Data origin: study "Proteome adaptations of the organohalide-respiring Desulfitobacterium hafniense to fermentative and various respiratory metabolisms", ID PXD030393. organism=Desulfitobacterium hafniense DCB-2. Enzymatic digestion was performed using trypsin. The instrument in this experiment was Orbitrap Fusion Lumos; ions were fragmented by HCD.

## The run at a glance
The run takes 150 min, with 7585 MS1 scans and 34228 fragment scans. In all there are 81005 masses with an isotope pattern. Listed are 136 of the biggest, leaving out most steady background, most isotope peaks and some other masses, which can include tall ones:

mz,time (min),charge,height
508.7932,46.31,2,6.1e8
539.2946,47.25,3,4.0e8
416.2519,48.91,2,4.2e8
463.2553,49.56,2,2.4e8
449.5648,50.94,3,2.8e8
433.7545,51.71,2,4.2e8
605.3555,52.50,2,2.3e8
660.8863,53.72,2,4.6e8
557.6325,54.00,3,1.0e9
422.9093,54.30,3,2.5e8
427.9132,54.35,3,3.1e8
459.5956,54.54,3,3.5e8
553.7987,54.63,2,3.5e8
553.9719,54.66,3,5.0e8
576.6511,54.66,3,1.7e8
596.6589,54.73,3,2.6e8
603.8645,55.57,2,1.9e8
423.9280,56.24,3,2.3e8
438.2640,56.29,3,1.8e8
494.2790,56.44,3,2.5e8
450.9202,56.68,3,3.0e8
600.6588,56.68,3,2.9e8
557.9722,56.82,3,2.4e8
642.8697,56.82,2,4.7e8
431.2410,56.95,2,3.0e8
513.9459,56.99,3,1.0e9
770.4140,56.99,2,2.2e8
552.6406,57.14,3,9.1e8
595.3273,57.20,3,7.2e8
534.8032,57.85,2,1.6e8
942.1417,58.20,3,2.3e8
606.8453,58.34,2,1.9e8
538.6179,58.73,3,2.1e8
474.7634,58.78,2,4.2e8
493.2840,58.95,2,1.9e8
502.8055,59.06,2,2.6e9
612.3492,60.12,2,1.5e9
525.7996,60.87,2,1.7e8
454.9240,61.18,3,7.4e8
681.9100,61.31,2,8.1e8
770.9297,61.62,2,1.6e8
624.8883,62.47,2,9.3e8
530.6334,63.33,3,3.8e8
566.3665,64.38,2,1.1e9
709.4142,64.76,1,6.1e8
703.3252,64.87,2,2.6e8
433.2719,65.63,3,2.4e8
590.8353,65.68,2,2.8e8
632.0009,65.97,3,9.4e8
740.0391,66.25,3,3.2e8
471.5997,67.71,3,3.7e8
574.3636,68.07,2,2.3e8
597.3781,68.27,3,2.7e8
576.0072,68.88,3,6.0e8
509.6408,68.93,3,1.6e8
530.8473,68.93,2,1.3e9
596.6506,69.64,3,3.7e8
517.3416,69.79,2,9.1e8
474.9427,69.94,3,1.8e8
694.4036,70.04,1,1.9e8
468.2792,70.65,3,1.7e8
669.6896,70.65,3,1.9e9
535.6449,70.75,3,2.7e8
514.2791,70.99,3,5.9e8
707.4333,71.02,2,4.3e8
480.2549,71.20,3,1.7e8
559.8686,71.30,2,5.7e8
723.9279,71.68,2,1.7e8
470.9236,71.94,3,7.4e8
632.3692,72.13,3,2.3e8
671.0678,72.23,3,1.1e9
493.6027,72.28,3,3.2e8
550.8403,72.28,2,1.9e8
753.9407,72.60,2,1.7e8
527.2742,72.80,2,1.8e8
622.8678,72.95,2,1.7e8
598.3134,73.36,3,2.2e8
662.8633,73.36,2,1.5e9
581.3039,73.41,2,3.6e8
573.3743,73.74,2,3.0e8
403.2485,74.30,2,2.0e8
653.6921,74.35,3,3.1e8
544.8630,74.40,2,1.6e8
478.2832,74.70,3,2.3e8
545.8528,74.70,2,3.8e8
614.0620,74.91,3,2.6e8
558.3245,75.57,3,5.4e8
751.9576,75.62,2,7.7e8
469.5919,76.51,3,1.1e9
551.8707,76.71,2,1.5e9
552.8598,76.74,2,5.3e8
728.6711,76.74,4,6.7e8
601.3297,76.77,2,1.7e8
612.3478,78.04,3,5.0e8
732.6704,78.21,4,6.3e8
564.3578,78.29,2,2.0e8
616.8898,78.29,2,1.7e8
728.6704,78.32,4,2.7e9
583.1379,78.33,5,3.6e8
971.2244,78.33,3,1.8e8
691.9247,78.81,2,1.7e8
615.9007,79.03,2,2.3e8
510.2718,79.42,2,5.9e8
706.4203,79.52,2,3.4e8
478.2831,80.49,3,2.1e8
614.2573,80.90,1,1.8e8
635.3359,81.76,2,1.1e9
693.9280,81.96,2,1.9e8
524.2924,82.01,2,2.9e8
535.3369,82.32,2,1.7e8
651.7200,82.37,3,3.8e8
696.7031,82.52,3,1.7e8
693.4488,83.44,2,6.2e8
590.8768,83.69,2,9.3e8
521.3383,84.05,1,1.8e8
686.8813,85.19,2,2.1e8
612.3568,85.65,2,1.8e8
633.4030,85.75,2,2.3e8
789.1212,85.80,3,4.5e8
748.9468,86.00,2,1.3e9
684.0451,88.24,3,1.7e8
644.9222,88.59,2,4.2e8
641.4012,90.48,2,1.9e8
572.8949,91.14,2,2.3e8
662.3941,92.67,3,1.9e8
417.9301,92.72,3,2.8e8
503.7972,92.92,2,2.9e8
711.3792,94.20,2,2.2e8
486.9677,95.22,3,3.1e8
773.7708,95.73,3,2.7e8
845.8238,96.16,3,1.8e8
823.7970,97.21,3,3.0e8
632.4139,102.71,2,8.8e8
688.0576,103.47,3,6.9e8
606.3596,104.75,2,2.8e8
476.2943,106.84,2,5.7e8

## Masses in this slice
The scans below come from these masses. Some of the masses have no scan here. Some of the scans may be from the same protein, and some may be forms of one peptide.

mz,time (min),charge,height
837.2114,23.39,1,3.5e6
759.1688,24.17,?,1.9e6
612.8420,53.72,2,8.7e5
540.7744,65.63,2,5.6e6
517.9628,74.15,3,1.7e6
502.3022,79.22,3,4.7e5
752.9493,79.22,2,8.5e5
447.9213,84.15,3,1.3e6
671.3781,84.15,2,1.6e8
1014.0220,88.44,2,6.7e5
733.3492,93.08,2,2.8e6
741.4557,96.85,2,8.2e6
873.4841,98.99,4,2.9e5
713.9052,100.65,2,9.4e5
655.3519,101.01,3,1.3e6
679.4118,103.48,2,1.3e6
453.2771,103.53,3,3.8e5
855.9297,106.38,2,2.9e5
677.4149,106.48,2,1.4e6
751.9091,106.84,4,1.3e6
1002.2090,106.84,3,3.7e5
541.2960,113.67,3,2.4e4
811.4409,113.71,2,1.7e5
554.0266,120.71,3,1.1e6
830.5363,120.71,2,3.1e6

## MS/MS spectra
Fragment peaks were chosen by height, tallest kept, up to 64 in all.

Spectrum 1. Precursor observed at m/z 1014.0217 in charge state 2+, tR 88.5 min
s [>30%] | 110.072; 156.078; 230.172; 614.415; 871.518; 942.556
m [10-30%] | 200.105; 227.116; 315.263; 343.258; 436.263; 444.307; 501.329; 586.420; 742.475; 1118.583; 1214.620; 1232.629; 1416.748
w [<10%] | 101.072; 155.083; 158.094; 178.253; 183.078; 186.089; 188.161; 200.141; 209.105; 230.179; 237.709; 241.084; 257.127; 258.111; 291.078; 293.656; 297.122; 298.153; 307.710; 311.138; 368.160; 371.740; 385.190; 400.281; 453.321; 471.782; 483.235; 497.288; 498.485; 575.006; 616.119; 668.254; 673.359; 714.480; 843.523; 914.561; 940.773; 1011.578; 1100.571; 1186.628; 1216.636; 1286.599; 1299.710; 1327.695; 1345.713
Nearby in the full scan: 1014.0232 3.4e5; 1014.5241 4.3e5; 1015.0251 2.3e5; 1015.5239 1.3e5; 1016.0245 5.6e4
Fragment annotation: none
Interpretation: unidentified

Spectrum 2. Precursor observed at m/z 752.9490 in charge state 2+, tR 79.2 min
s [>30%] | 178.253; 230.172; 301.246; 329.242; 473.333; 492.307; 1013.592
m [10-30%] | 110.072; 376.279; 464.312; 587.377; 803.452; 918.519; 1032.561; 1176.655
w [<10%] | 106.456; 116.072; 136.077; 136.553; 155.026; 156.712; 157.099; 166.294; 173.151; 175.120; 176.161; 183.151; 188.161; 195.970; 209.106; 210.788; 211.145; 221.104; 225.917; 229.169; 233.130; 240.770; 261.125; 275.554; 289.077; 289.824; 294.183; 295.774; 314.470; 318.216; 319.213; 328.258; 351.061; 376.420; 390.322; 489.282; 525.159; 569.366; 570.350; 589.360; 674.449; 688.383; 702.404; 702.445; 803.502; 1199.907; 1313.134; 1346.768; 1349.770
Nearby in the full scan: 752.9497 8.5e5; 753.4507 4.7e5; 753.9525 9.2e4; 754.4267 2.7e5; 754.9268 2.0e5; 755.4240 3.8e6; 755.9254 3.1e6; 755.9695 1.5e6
Fragment annotation:
376.279: y1
473.333: y2
587.377: y3
702.404: y4
803.452: y5
1013.592: y7
1176.655: y8
329.242: b1
492.307: b2
589.360: b3
702.445: b4
918.519: b6
1032.561: b7
569.366: y3-H2O
570.350: y3-NH3
301.246: a1
464.312: a2
674.449: a4
183.151: int. PI-CO
211.145: int. PI
233.130: int. YP-CO
261.125: int. YP
136.077: Imm-Y
230.172: whole tag
Interpretation: [+229.1629]-VYPITDNPK[+229.1629]
Reliability: very strong
Other contenders: n/a
From: Ribosome maturation factor RimM (rimM, Q24UA8)

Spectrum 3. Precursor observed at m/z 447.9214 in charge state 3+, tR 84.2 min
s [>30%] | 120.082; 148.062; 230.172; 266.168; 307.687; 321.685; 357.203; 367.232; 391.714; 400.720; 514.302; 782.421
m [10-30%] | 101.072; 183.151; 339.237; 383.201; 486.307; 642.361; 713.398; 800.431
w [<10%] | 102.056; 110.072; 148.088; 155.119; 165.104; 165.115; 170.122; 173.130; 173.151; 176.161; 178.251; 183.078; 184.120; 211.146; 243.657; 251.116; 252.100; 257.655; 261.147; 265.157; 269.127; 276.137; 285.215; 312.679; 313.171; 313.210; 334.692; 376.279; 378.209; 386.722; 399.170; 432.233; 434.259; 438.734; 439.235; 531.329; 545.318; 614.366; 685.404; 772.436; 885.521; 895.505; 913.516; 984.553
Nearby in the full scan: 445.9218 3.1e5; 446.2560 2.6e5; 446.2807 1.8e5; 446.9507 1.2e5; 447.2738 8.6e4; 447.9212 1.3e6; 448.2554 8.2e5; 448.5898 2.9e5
Fragment annotation:
148.062: y1
261.147: y2
367.232: b1
184.120: b1(2+)
514.302: b2
257.655: b2(2+)
642.361: b3
321.685: b3(2+)
713.398: b4
357.203: b4(2+)
800.431: b5
400.720: b5(2+)
913.516: b6
984.553: b7
312.679: b3-H2O(2+)
313.171: b3-NH3(2+)
782.421: b5-H2O
391.714: b5-H2O(2+)
895.505: b6-H2O
339.237: a1
486.307: a2
614.366: a3
685.404: a4
772.436: a5
885.521: a6
183.151: int. PI-CO
211.146: int. PI
276.137: int. FQ
101.072: Imm-Q
102.056: Imm-E
110.072: Imm-H
120.082: Imm-F
230.172: whole tag
Interpretation: [+229.1629]-HFQASLAPIE
Reliability: very strong
Other contenders: n/a
From: Tryptophanase (tnaA, Q24Q61)

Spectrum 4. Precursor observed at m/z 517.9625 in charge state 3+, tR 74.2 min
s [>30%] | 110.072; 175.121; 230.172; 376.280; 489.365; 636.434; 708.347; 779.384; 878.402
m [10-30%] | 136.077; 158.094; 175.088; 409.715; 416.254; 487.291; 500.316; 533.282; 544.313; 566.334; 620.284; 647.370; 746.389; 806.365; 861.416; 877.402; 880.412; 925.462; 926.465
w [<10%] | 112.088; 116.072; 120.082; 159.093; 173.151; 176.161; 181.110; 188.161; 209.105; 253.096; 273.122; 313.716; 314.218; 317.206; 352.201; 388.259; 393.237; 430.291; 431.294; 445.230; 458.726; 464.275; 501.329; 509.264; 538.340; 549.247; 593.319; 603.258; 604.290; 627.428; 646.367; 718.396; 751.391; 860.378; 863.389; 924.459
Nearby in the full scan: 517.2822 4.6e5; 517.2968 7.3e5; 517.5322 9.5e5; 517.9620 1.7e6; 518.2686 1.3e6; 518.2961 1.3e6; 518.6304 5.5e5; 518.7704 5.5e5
Fragment annotation:
376.280: y1
489.365: y2
636.434: y3
393.237: b1
464.275: b2
593.319: b3
708.347: b4
779.384: b5
458.726: b6(2+)
751.391: a5
110.072: Imm-H
120.082: Imm-F
136.077: Imm-Y
230.172: whole tag
Interpretation: [+229.1629]-YAEN[+0.9840]AHFIK[+229.1629]
Reliability: very strong
Other contenders: n/a
From: Tryptophanase (tnaA, Q24Q61)

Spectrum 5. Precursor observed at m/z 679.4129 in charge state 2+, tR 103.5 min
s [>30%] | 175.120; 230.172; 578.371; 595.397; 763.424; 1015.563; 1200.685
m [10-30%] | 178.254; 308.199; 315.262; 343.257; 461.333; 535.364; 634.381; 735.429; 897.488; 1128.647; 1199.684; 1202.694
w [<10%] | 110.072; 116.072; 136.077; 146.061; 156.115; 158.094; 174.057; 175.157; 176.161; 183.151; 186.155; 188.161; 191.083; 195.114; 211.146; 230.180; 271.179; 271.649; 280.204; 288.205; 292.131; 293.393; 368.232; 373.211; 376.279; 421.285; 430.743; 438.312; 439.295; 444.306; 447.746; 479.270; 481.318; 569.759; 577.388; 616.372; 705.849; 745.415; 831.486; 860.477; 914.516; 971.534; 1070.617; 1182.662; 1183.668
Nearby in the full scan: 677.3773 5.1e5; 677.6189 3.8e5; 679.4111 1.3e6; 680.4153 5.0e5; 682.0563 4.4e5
Fragment annotation:
175.120: y1
288.205: y2
595.397: y5
914.516: y7
1015.563: y8
343.257: b1
444.306: b2
634.381: b3
763.424: b4
860.477: b5
1070.617: b7
158.094: y1-NH3
271.179: y2-NH3
481.318: y4-NH3
578.371: y5-NH3
897.488: y7-NH3
616.372: b3-H2O
745.415: b4-H2O
315.262: a1
735.429: a4
183.151: int. PI-CO
195.114: int. PP
211.146: int. PI
292.131: int. TW[+3.9949]
308.199: int. PPI
421.285: int. PPIL
230.172: whole tag
Interpretation: [+229.1629]-ITW[+3.9949]EPPILR
Reliability: strong
Other contenders: n/a
From: Tryptophanase (tnaA, Q24Q61)

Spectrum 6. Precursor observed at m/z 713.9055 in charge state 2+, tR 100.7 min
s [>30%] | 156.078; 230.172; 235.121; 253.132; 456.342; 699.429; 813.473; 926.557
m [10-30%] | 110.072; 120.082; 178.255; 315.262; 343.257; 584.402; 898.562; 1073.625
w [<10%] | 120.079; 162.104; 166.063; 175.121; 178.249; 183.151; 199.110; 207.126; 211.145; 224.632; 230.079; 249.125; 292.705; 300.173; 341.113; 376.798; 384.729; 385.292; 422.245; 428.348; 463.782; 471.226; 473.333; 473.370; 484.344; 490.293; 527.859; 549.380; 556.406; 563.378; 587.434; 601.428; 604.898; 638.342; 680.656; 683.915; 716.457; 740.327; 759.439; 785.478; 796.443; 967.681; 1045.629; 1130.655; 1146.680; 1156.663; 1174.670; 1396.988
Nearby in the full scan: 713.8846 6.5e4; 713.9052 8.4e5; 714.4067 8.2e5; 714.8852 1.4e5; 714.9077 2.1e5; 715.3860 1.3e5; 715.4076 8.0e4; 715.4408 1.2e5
Fragment annotation:
156.078: y1
253.132: y2
343.257: b1
456.342: b2
584.402: b3
699.429: b4
813.473: b5
926.557: b6
1073.625: b7
1174.670: b8
235.121: y2-H2O
796.443: b5-NH3
1156.663: b8-H2O
315.262: a1
428.348: a2
556.406: a3
785.478: a5
898.562: a6
1045.629: a7
1146.680: a8
199.110: int. TP
230.079: int. DN
249.125: int. FT
471.226: int. LQDN
110.072: Imm-H
120.082: Imm-F
230.172: whole tag
Interpretation: [+229.1629]-ILQDNIFTPH
Reliability: very strong
Other contenders: n/a
From: Polysaccharide biosynthesis protein CapD (Dhaf_4505, B8FWK8)

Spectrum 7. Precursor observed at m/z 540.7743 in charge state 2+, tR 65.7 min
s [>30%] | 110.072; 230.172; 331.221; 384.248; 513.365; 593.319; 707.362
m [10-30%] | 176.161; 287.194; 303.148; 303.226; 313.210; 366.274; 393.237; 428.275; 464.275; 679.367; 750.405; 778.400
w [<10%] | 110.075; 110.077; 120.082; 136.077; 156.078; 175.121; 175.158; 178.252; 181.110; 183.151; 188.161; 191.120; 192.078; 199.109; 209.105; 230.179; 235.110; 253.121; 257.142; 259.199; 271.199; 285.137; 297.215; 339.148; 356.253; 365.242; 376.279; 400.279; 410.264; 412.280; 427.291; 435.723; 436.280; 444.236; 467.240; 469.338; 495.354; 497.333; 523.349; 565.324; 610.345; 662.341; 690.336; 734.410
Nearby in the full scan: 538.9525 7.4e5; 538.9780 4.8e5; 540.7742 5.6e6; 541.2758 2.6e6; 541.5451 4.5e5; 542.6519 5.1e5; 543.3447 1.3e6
Relative to scan 4, this peptide measures about 471.33 Da lighter. Recurring here: scan 4's b1, b2 and b3.
Fragment annotation:
303.148: y2
393.237: b1
464.275: b2
593.319: b3
707.362: b4
778.400: b5
285.137: y2-H2O
690.336: b4-NH3
365.242: a1
436.280: a2
565.324: a3
679.367: a4
750.405: a5
110.072: Imm-H
120.082: Imm-F
136.077: Imm-Y
230.172: whole tag
Interpretation: [+229.1629]-YAENAHF
Reliability: strong
Other contenders: n/a
From: Tryptophanase (tnaA, Q24Q61)

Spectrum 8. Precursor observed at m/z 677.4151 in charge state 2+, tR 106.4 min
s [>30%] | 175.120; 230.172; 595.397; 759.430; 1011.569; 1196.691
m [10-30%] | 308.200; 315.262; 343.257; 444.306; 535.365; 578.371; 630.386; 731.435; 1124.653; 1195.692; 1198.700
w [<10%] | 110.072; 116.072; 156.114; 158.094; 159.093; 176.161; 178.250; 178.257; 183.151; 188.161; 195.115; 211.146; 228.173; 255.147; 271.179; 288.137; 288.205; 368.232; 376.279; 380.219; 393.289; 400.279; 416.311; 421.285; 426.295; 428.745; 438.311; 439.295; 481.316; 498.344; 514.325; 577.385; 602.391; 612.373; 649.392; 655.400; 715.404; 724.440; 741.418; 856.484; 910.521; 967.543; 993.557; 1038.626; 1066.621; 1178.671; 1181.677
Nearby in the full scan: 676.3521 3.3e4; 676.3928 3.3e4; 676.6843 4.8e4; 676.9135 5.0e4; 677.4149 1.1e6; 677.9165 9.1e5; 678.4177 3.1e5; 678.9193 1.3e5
Relative to scan 5, the neutral mass is about 4.00 Da lighter. Shared peaks include that scan's b1, b2, y1, y2 and y5. Moved by the same mass: scan 5's b3 to 630.386, b4 to 759.430, b5 to 856.484, b7 to 1066.621, y7 to 910.521.
Fragment annotation:
175.120: y1
288.205: y2
498.344: y4
595.397: y5
724.440: y6
910.521: y7
1011.569: y8
343.257: b1
444.306: b2
630.386: b3
759.430: b4
856.484: b5
1066.621: b7
158.094: y1-NH3
271.179: y2-NH3
481.316: y4-NH3
578.371: y5-NH3
993.557: y8-H2O
426.295: b2-H2O
612.373: b3-H2O
741.418: b4-H2O
315.262: a1
416.311: a2
602.391: a3
731.435: a4
1038.626: a7
183.151: int. PI-CO
195.115: int. PP
211.146: int. PI
288.137: int. TW
308.200: int. PPI
421.285: int. PPIL
159.093: Imm-W
230.172: whole tag
Interpretation: [+229.1629]-ITWEPPILR
Reliability: very strong
Other contenders: n/a
From: Tryptophanase (tnaA, Q24Q61)

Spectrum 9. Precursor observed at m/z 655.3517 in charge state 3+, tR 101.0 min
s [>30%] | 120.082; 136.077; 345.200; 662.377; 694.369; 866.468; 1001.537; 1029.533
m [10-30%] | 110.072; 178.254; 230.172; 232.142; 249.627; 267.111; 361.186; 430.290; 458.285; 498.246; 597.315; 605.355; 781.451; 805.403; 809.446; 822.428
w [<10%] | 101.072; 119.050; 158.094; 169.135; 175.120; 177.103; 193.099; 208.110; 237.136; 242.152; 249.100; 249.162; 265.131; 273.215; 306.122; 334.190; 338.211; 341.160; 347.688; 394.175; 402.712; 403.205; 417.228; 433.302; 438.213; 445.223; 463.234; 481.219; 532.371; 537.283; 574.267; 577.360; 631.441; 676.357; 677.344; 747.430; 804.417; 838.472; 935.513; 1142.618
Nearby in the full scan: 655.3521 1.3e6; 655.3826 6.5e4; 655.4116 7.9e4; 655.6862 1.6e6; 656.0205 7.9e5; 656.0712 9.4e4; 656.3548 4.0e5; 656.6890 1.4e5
Fragment annotation:
175.120: y1
232.142: y2
361.186: y3
498.246: y4
249.627: y4(2+)
597.315: y5
694.369: y6
347.688: y6(2+)
822.428: y7
935.513: y8
345.200: b1
458.285: b2
605.355: b3
662.377: b4
809.446: b5
866.468: b6
1029.533: b7
1142.618: b8
158.094: y1-NH3
481.219: y4-NH3
677.344: y6-NH3
805.403: y7-NH3
403.205: y7-NH3(2+)
430.290: a2
577.360: a3
781.451: a5
838.472: a6
1001.537: a7
237.136: int. VH
242.152: int. IQ
267.111: int. HQ[+0.9840]
334.190: int. PVH
463.234: int. PVHQ[+0.9840]
101.072: Imm-Q
110.072: Imm-H
120.082: Imm-F
136.077: Imm-Y
230.172: whole tag
Interpretation: [+229.1629]-DIFGFGYIQPVHQ[+0.9840]GR
Reliability: very strong
Other contenders: n/a
From: Tryptophanase (tnaA, Q24Q61)

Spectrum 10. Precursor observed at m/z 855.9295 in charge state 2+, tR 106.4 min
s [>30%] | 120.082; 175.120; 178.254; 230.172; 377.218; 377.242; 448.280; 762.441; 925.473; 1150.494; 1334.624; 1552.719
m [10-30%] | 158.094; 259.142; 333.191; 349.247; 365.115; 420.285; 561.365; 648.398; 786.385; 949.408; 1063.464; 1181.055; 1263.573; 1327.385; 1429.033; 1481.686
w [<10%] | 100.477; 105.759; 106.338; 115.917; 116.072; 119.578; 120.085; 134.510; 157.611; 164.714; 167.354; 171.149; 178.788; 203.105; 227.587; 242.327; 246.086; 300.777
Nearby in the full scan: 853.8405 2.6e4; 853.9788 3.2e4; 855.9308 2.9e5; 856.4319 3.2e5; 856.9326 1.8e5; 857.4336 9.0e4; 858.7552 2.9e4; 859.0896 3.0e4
Fragment annotation:
175.120: y1
377.218: y3
786.385: y6
949.408: y7
1063.464: y8
1150.494: y9
1263.573: y10
377.242: b1
448.280: b2
561.365: b3
648.398: b4
762.441: b5
925.473: b6
158.094: y1-NH3
259.142: y2-NH3
349.247: a1
420.285: a2
203.105: int. TT
365.115: int. SNM[+31.9898]
120.082: Imm-F
230.172: whole tag
Interpretation: [+229.1629]-FAISNM[+31.9898]FFDTTR
Reliability: strong
Other contenders: n/a
From: Tryptophanase (tnaA, Q24Q61)

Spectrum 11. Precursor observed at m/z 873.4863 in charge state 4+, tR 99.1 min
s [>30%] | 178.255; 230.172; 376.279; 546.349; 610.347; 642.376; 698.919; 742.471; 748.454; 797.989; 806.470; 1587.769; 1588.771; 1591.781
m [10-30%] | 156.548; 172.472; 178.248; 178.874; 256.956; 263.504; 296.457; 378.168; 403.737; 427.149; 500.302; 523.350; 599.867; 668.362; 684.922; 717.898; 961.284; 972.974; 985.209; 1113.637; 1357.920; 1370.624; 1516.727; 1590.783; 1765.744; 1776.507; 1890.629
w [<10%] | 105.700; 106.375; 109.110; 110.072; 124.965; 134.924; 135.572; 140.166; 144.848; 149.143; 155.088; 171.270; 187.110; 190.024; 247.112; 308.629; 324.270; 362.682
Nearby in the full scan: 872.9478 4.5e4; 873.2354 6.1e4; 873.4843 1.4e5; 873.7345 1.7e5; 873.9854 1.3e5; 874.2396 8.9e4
Fragment annotation:
376.279: y1
610.347: y3
806.470: y5
403.737: y5(2+)
500.302: b5(2+)
1113.637: b6
642.376: b8(2+)
698.919: b9(2+)
748.454: b10(2+)
797.989: b11(2+)
546.349: y3-CH4SO
742.471: y5-CH4SO
230.172: whole tag
Interpretation: [+229.1629]-EK[+229.1629]GPENIGLVVM[+15.9949]TITNNSAGGQPVSM[+15.9949]K[+229.1629]
Reliability: strong
Other contenders: n/a
From: Tryptophanase (tnaA, Q24Q61)

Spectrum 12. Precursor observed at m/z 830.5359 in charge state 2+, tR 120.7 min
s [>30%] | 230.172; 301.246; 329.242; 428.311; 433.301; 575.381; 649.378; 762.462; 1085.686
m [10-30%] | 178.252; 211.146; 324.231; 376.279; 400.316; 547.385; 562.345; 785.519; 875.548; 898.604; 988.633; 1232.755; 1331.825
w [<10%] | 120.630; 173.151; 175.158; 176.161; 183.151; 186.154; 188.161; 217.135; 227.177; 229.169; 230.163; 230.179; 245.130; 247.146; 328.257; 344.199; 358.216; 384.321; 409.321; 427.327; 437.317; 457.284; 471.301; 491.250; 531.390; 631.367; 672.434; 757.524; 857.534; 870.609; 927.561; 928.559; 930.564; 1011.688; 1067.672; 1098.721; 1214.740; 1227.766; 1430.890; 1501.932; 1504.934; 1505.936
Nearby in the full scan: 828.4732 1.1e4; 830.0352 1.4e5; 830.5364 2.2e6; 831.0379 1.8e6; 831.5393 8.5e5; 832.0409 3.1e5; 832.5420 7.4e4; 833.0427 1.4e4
Fragment annotation:
376.279: y1
433.301: y2
562.345: y3
649.378: y4
762.462: y5
875.548: y6
988.633: y7
1085.686: y8
1232.755: y9
1331.825: y10
329.242: b1
428.311: b2
575.381: b3
672.434: b4
785.519: b5
898.604: b6
1011.688: b7
1098.721: b8
1227.766: b9
631.367: y4-H2O
857.534: y6-H2O
1067.672: y8-H2O
1214.740: y9-H2O
301.246: a1
400.316: a2
547.385: a3
757.524: a5
870.609: a6
183.151: int. PL-CO
211.146: int. PL
217.135: int. FP-CO
227.177: int. LL
245.130: int. FP
247.146: int. VF
324.231: int. PLL
344.199: int. VFP
358.216: int. FPL
437.317: int. PLLL
457.284: int. VFPL
471.301: int. FPLL
230.172: whole tag
Interpretation: [+229.1629]-VVFPLLLSEGK[+229.1629]
Reliability: very strong
Other contenders: n/a
From: Tryptophanase (tnaA, Q24Q61)

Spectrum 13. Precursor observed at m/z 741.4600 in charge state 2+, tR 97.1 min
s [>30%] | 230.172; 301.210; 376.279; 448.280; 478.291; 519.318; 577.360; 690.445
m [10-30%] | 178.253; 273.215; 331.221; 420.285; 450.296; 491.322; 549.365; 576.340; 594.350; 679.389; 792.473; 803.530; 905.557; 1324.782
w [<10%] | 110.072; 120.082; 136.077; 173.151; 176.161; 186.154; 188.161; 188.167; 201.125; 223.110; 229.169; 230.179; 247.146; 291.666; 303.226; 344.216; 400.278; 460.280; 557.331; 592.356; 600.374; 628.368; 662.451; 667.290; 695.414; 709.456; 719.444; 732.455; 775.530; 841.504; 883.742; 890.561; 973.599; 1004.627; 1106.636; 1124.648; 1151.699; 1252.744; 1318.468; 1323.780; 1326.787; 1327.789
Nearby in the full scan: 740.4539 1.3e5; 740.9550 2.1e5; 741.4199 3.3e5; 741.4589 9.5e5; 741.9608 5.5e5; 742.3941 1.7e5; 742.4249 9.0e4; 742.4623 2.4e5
Fragment annotation:
376.279: y1
592.356: y3
679.389: y4
792.473: y5
905.557: y6
1004.627: y7
1151.699: y8
331.221: b1
478.291: b2
577.360: b3
690.445: b4
803.530: b5
890.561: b6
1106.636: b8
460.280: b2-H2O
973.599: b7-H2O
303.226: a1
450.296: a2
549.365: a3
662.451: a4
775.530: a5
732.455: precursor-H2O(2+)
201.125: int. IS
247.146: int. FV
120.082: Imm-F
230.172: whole tag
Interpretation: [+229.1629]-TFVLISTDK[+229.1629]
Reliability: very strong
Other contenders: n/a
From: Polysaccharide biosynthesis protein CapD (Dhaf_4505, B8FWK8)

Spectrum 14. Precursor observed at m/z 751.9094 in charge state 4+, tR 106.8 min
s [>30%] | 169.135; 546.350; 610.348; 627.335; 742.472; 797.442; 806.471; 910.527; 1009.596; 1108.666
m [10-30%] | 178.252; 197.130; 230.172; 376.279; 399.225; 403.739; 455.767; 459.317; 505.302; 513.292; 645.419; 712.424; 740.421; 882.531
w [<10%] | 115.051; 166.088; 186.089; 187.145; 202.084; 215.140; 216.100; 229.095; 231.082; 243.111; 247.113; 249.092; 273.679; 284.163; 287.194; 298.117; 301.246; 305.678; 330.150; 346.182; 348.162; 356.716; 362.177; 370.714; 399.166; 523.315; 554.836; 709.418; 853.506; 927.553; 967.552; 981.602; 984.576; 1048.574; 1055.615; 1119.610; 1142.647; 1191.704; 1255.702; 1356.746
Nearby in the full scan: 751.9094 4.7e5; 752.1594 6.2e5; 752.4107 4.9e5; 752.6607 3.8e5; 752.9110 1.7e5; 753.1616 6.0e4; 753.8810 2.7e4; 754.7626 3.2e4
Against scan 11, this peptide measures about 486.31 Da lighter. Recurring here: that scan's y1, y3, y5 and y5(2+). Moved by the same mass: that scan's b6 to 627.335 (b4 here).
Fragment annotation:
376.279: y1
523.315: y2
610.348: y3
305.678: y3(2+)
709.418: y4
806.471: y5
403.739: y5(2+)
1048.574: y8
1119.610: y9
287.194: b1
513.292: b3
627.335: b4
740.421: b5
797.442: b6
910.527: b7
1009.596: b8
1108.666: b9
1255.702: b10
1356.746: b11
459.317: y2-CH4SO
505.302: y2-H2O
546.350: y3-CH4SO
273.679: y3-CH4SO(2+)
645.419: y4-CH4SO
742.472: y5-CH4SO
927.553: y7-CH4SO
984.576: y8-CH4SO
1055.615: y9-CH4SO
1142.647: y10-CH4SO
1191.704: b10-CH4SO
712.424: a5
882.531: a7
981.602: a8
115.051: int. GG
169.135: int. PV-CO
186.089: int. GQ
187.145: int. TI-CO
197.130: int. PV
202.084: int. NS
215.140: int. TI
216.100: int. TN
229.095: int. NN
231.082: int. M[+15.9949]T-H2O
243.111: int. GGQ
247.113: int. VM[+15.9949]
249.092: int. M[+15.9949]T
284.163: int. PVS
330.150: int. VM[+15.9949]T-H2O
346.182: int. VVM[+15.9949]
348.162: int. VM[+15.9949]T
362.177: int. M[+15.9949]TI
230.172: whole tag
Interpretation: [+229.1629]-GPENIGLVVM[+15.9949]TITNNSAGGQPVSM[+15.9949]K[+229.1629]
Reliability: very strong
Other contenders: n/a
From: Tryptophanase (tnaA, Q24Q61)

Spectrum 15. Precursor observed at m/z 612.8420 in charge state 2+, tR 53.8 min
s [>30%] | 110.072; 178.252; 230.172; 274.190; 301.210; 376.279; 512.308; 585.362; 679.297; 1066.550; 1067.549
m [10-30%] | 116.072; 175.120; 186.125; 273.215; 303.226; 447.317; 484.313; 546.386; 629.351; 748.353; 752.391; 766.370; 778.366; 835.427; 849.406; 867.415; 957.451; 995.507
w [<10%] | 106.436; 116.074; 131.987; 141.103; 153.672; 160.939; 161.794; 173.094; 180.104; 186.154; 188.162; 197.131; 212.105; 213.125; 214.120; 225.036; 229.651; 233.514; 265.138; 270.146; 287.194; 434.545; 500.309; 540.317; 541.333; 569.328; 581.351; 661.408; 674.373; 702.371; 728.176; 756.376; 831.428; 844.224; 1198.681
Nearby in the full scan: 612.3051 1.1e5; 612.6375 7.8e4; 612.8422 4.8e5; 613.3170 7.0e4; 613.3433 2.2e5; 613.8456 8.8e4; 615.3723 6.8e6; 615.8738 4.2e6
Fragment annotation:
376.279: y1
447.317: y2
546.386: y3
661.408: y4
287.194: b1
679.297: b4
778.366: b5
849.406: b6
230.172: whole tag
Interpretation: [+229.1629]-GNM[+31.9898]DVAK[+229.1629]
Reliability: strong
Other contenders: n/a
From: Tryptophanase (tnaA, Q24Q61)

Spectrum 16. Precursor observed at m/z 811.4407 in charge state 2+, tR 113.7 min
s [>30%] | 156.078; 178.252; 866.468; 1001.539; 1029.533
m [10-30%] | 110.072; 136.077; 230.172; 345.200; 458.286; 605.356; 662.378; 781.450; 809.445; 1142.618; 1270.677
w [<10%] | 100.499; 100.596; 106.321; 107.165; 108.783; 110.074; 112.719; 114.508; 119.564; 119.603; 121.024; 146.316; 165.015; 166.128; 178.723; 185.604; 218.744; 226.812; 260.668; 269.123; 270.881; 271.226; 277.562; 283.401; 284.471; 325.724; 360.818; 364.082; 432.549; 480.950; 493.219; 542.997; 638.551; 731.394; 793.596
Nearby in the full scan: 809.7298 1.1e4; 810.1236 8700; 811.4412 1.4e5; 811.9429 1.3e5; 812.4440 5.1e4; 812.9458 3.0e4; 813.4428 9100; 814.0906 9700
Against scan 9, this peptide measures about 342.17 Da lighter. The peaks in common include scan 9's b1, b2, b3, b4, b5, b6, b7 and b8. Shifted by that mass: that scan's y4 to 156.078 (y1 here).
Fragment annotation:
156.078: y1
345.200: b1
458.286: b2
605.356: b3
662.378: b4
809.445: b5
866.468: b6
1029.533: b7
1142.618: b8
1270.677: b9
781.450: a5
1001.539: a7
110.072: Imm-H
136.077: Imm-Y
230.172: whole tag
Interpretation: [+229.1629]-DIFGFGYIQPVH
Reliability: very strong
Other contenders: n/a
From: Tryptophanase (tnaA, Q24Q61)

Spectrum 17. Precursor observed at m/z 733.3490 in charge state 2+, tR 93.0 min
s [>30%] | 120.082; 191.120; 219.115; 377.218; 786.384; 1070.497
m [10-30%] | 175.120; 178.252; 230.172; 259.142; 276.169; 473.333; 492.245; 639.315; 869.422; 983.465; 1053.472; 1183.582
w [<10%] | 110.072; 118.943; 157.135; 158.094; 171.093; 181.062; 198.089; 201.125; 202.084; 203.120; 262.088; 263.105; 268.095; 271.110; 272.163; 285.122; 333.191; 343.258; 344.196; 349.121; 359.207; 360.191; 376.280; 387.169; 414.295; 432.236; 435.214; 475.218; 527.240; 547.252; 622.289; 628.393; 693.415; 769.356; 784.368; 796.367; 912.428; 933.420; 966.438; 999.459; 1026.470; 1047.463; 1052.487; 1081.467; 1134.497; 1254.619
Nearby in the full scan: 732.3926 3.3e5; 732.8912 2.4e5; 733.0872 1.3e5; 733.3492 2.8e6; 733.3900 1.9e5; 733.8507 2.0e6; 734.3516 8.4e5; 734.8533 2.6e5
Compared with scan 10, the neutral mass is about 245.16 Da lighter. The peaks in common include scan 10's y1, y3 and y6.
Fragment annotation:
175.120: y1
276.169: y2
377.218: y3
492.245: y4
639.315: y5
786.384: y6
933.420: y7
1047.463: y8
1134.497: y9
219.115: b2
158.094: y1-NH3
259.142: y2-NH3
359.207: y3-H2O
360.191: y3-NH3
475.218: y4-NH3
622.289: y5-NH3
769.356: y6-NH3
869.422: y7-CH4SO
983.465: y8-CH4SO
1070.497: y9-CH4SO
1183.582: y10-CH4SO
1254.619: y11-CH4SO
191.120: a2
201.125: int. IS
202.084: int. SN
262.088: int. NM[+15.9949]
263.105: int. FD
272.163: int. AIS
349.121: int. SNM[+15.9949]
120.082: Imm-F
Interpretation: FAISNM[+15.9949]FFDTTR
Reliability: very strong
Other contenders: n/a
From: Tryptophanase (tnaA, Q24Q61)

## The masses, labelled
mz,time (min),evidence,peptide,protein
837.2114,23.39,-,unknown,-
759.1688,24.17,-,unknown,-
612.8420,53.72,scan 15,[+229.1629]-GNM[+31.9898]DVAK[+229.1629],tnaA
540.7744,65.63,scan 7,[+229.1629]-YAENAHF,tnaA
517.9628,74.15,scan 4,[+229.1629]-YAEN[+0.9840]AHFIK[+229.1629],tnaA
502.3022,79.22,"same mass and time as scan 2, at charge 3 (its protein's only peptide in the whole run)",[+229.1629]-VYPITDNPK[+229.1629],rimM (rests on one peptide)
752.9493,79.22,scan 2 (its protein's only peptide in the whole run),[+229.1629]-VYPITDNPK[+229.1629],rimM (rests on one peptide)
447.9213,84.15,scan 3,[+229.1629]-HFQASLAPIE,tnaA
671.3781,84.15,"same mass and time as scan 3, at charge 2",[+229.1629]-HFQASLAPIE,tnaA
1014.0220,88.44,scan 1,unknown,-
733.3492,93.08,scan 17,FAISNM[+15.9949]FFDTTR,tnaA
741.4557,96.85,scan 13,[+229.1629]-TFVLISTDK[+229.1629],Polysaccharide biosynthesis protein CapD (B8FWK8)
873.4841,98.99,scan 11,[+229.1629]-EK[+229.1629]GPENIGLVVM[+15.9949]TITNNSAGGQPVSM[+15.9949]K[+229.1629],tnaA
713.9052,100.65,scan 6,[+229.1629]-ILQDNIFTPH,Polysaccharide biosynthesis protein CapD (B8FWK8)
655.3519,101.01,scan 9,[+229.1629]-DIFGFGYIQPVHQ[+0.9840]GR,tnaA
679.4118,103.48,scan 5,[+229.1629]-ITW[+3.9949]EPPILR,tnaA
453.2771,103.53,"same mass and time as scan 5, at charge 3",[+229.1629]-ITW[+3.9949]EPPILR,tnaA
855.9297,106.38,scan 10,[+229.1629]-FAISNM[+31.9898]FFDTTR,tnaA
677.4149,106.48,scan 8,[+229.1629]-ITWEPPILR,tnaA
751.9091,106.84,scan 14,[+229.1629]-GPENIGLVVM[+15.9949]TITNNSAGGQPVSM[+15.9949]K[+229.1629],tnaA
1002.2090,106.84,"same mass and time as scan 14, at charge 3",[+229.1629]-GPENIGLVVM[+15.9949]TITNNSAGGQPVSM[+15.9949]K[+229.1629],tnaA
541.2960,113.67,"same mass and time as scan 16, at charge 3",[+229.1629]-DIFGFGYIQPVH,tnaA
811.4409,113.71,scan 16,[+229.1629]-DIFGFGYIQPVH,tnaA
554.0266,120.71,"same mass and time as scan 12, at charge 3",[+229.1629]-VVFPLLLSEGK[+229.1629],tnaA
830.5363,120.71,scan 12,[+229.1629]-VVFPLLLSEGK[+229.1629],tnaA

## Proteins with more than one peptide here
- Scans 3, 4, 5, 7, 8, 9, 10, 11, 12, 14, 15, 16 and 17: 11 peptides of Tryptophanase (tnaA, Q24Q61). These scans cover residues 93-107, 112-134, 163-169, 176-202, 225-233 and 449-467 of its 467 residues.
- Scans 6 and 13: 2 peptides of Polysaccharide biosynthesis protein CapD (Dhaf_4505, B8FWK8). These scans cover residues 120-129 and 394-402 of its 610 residues.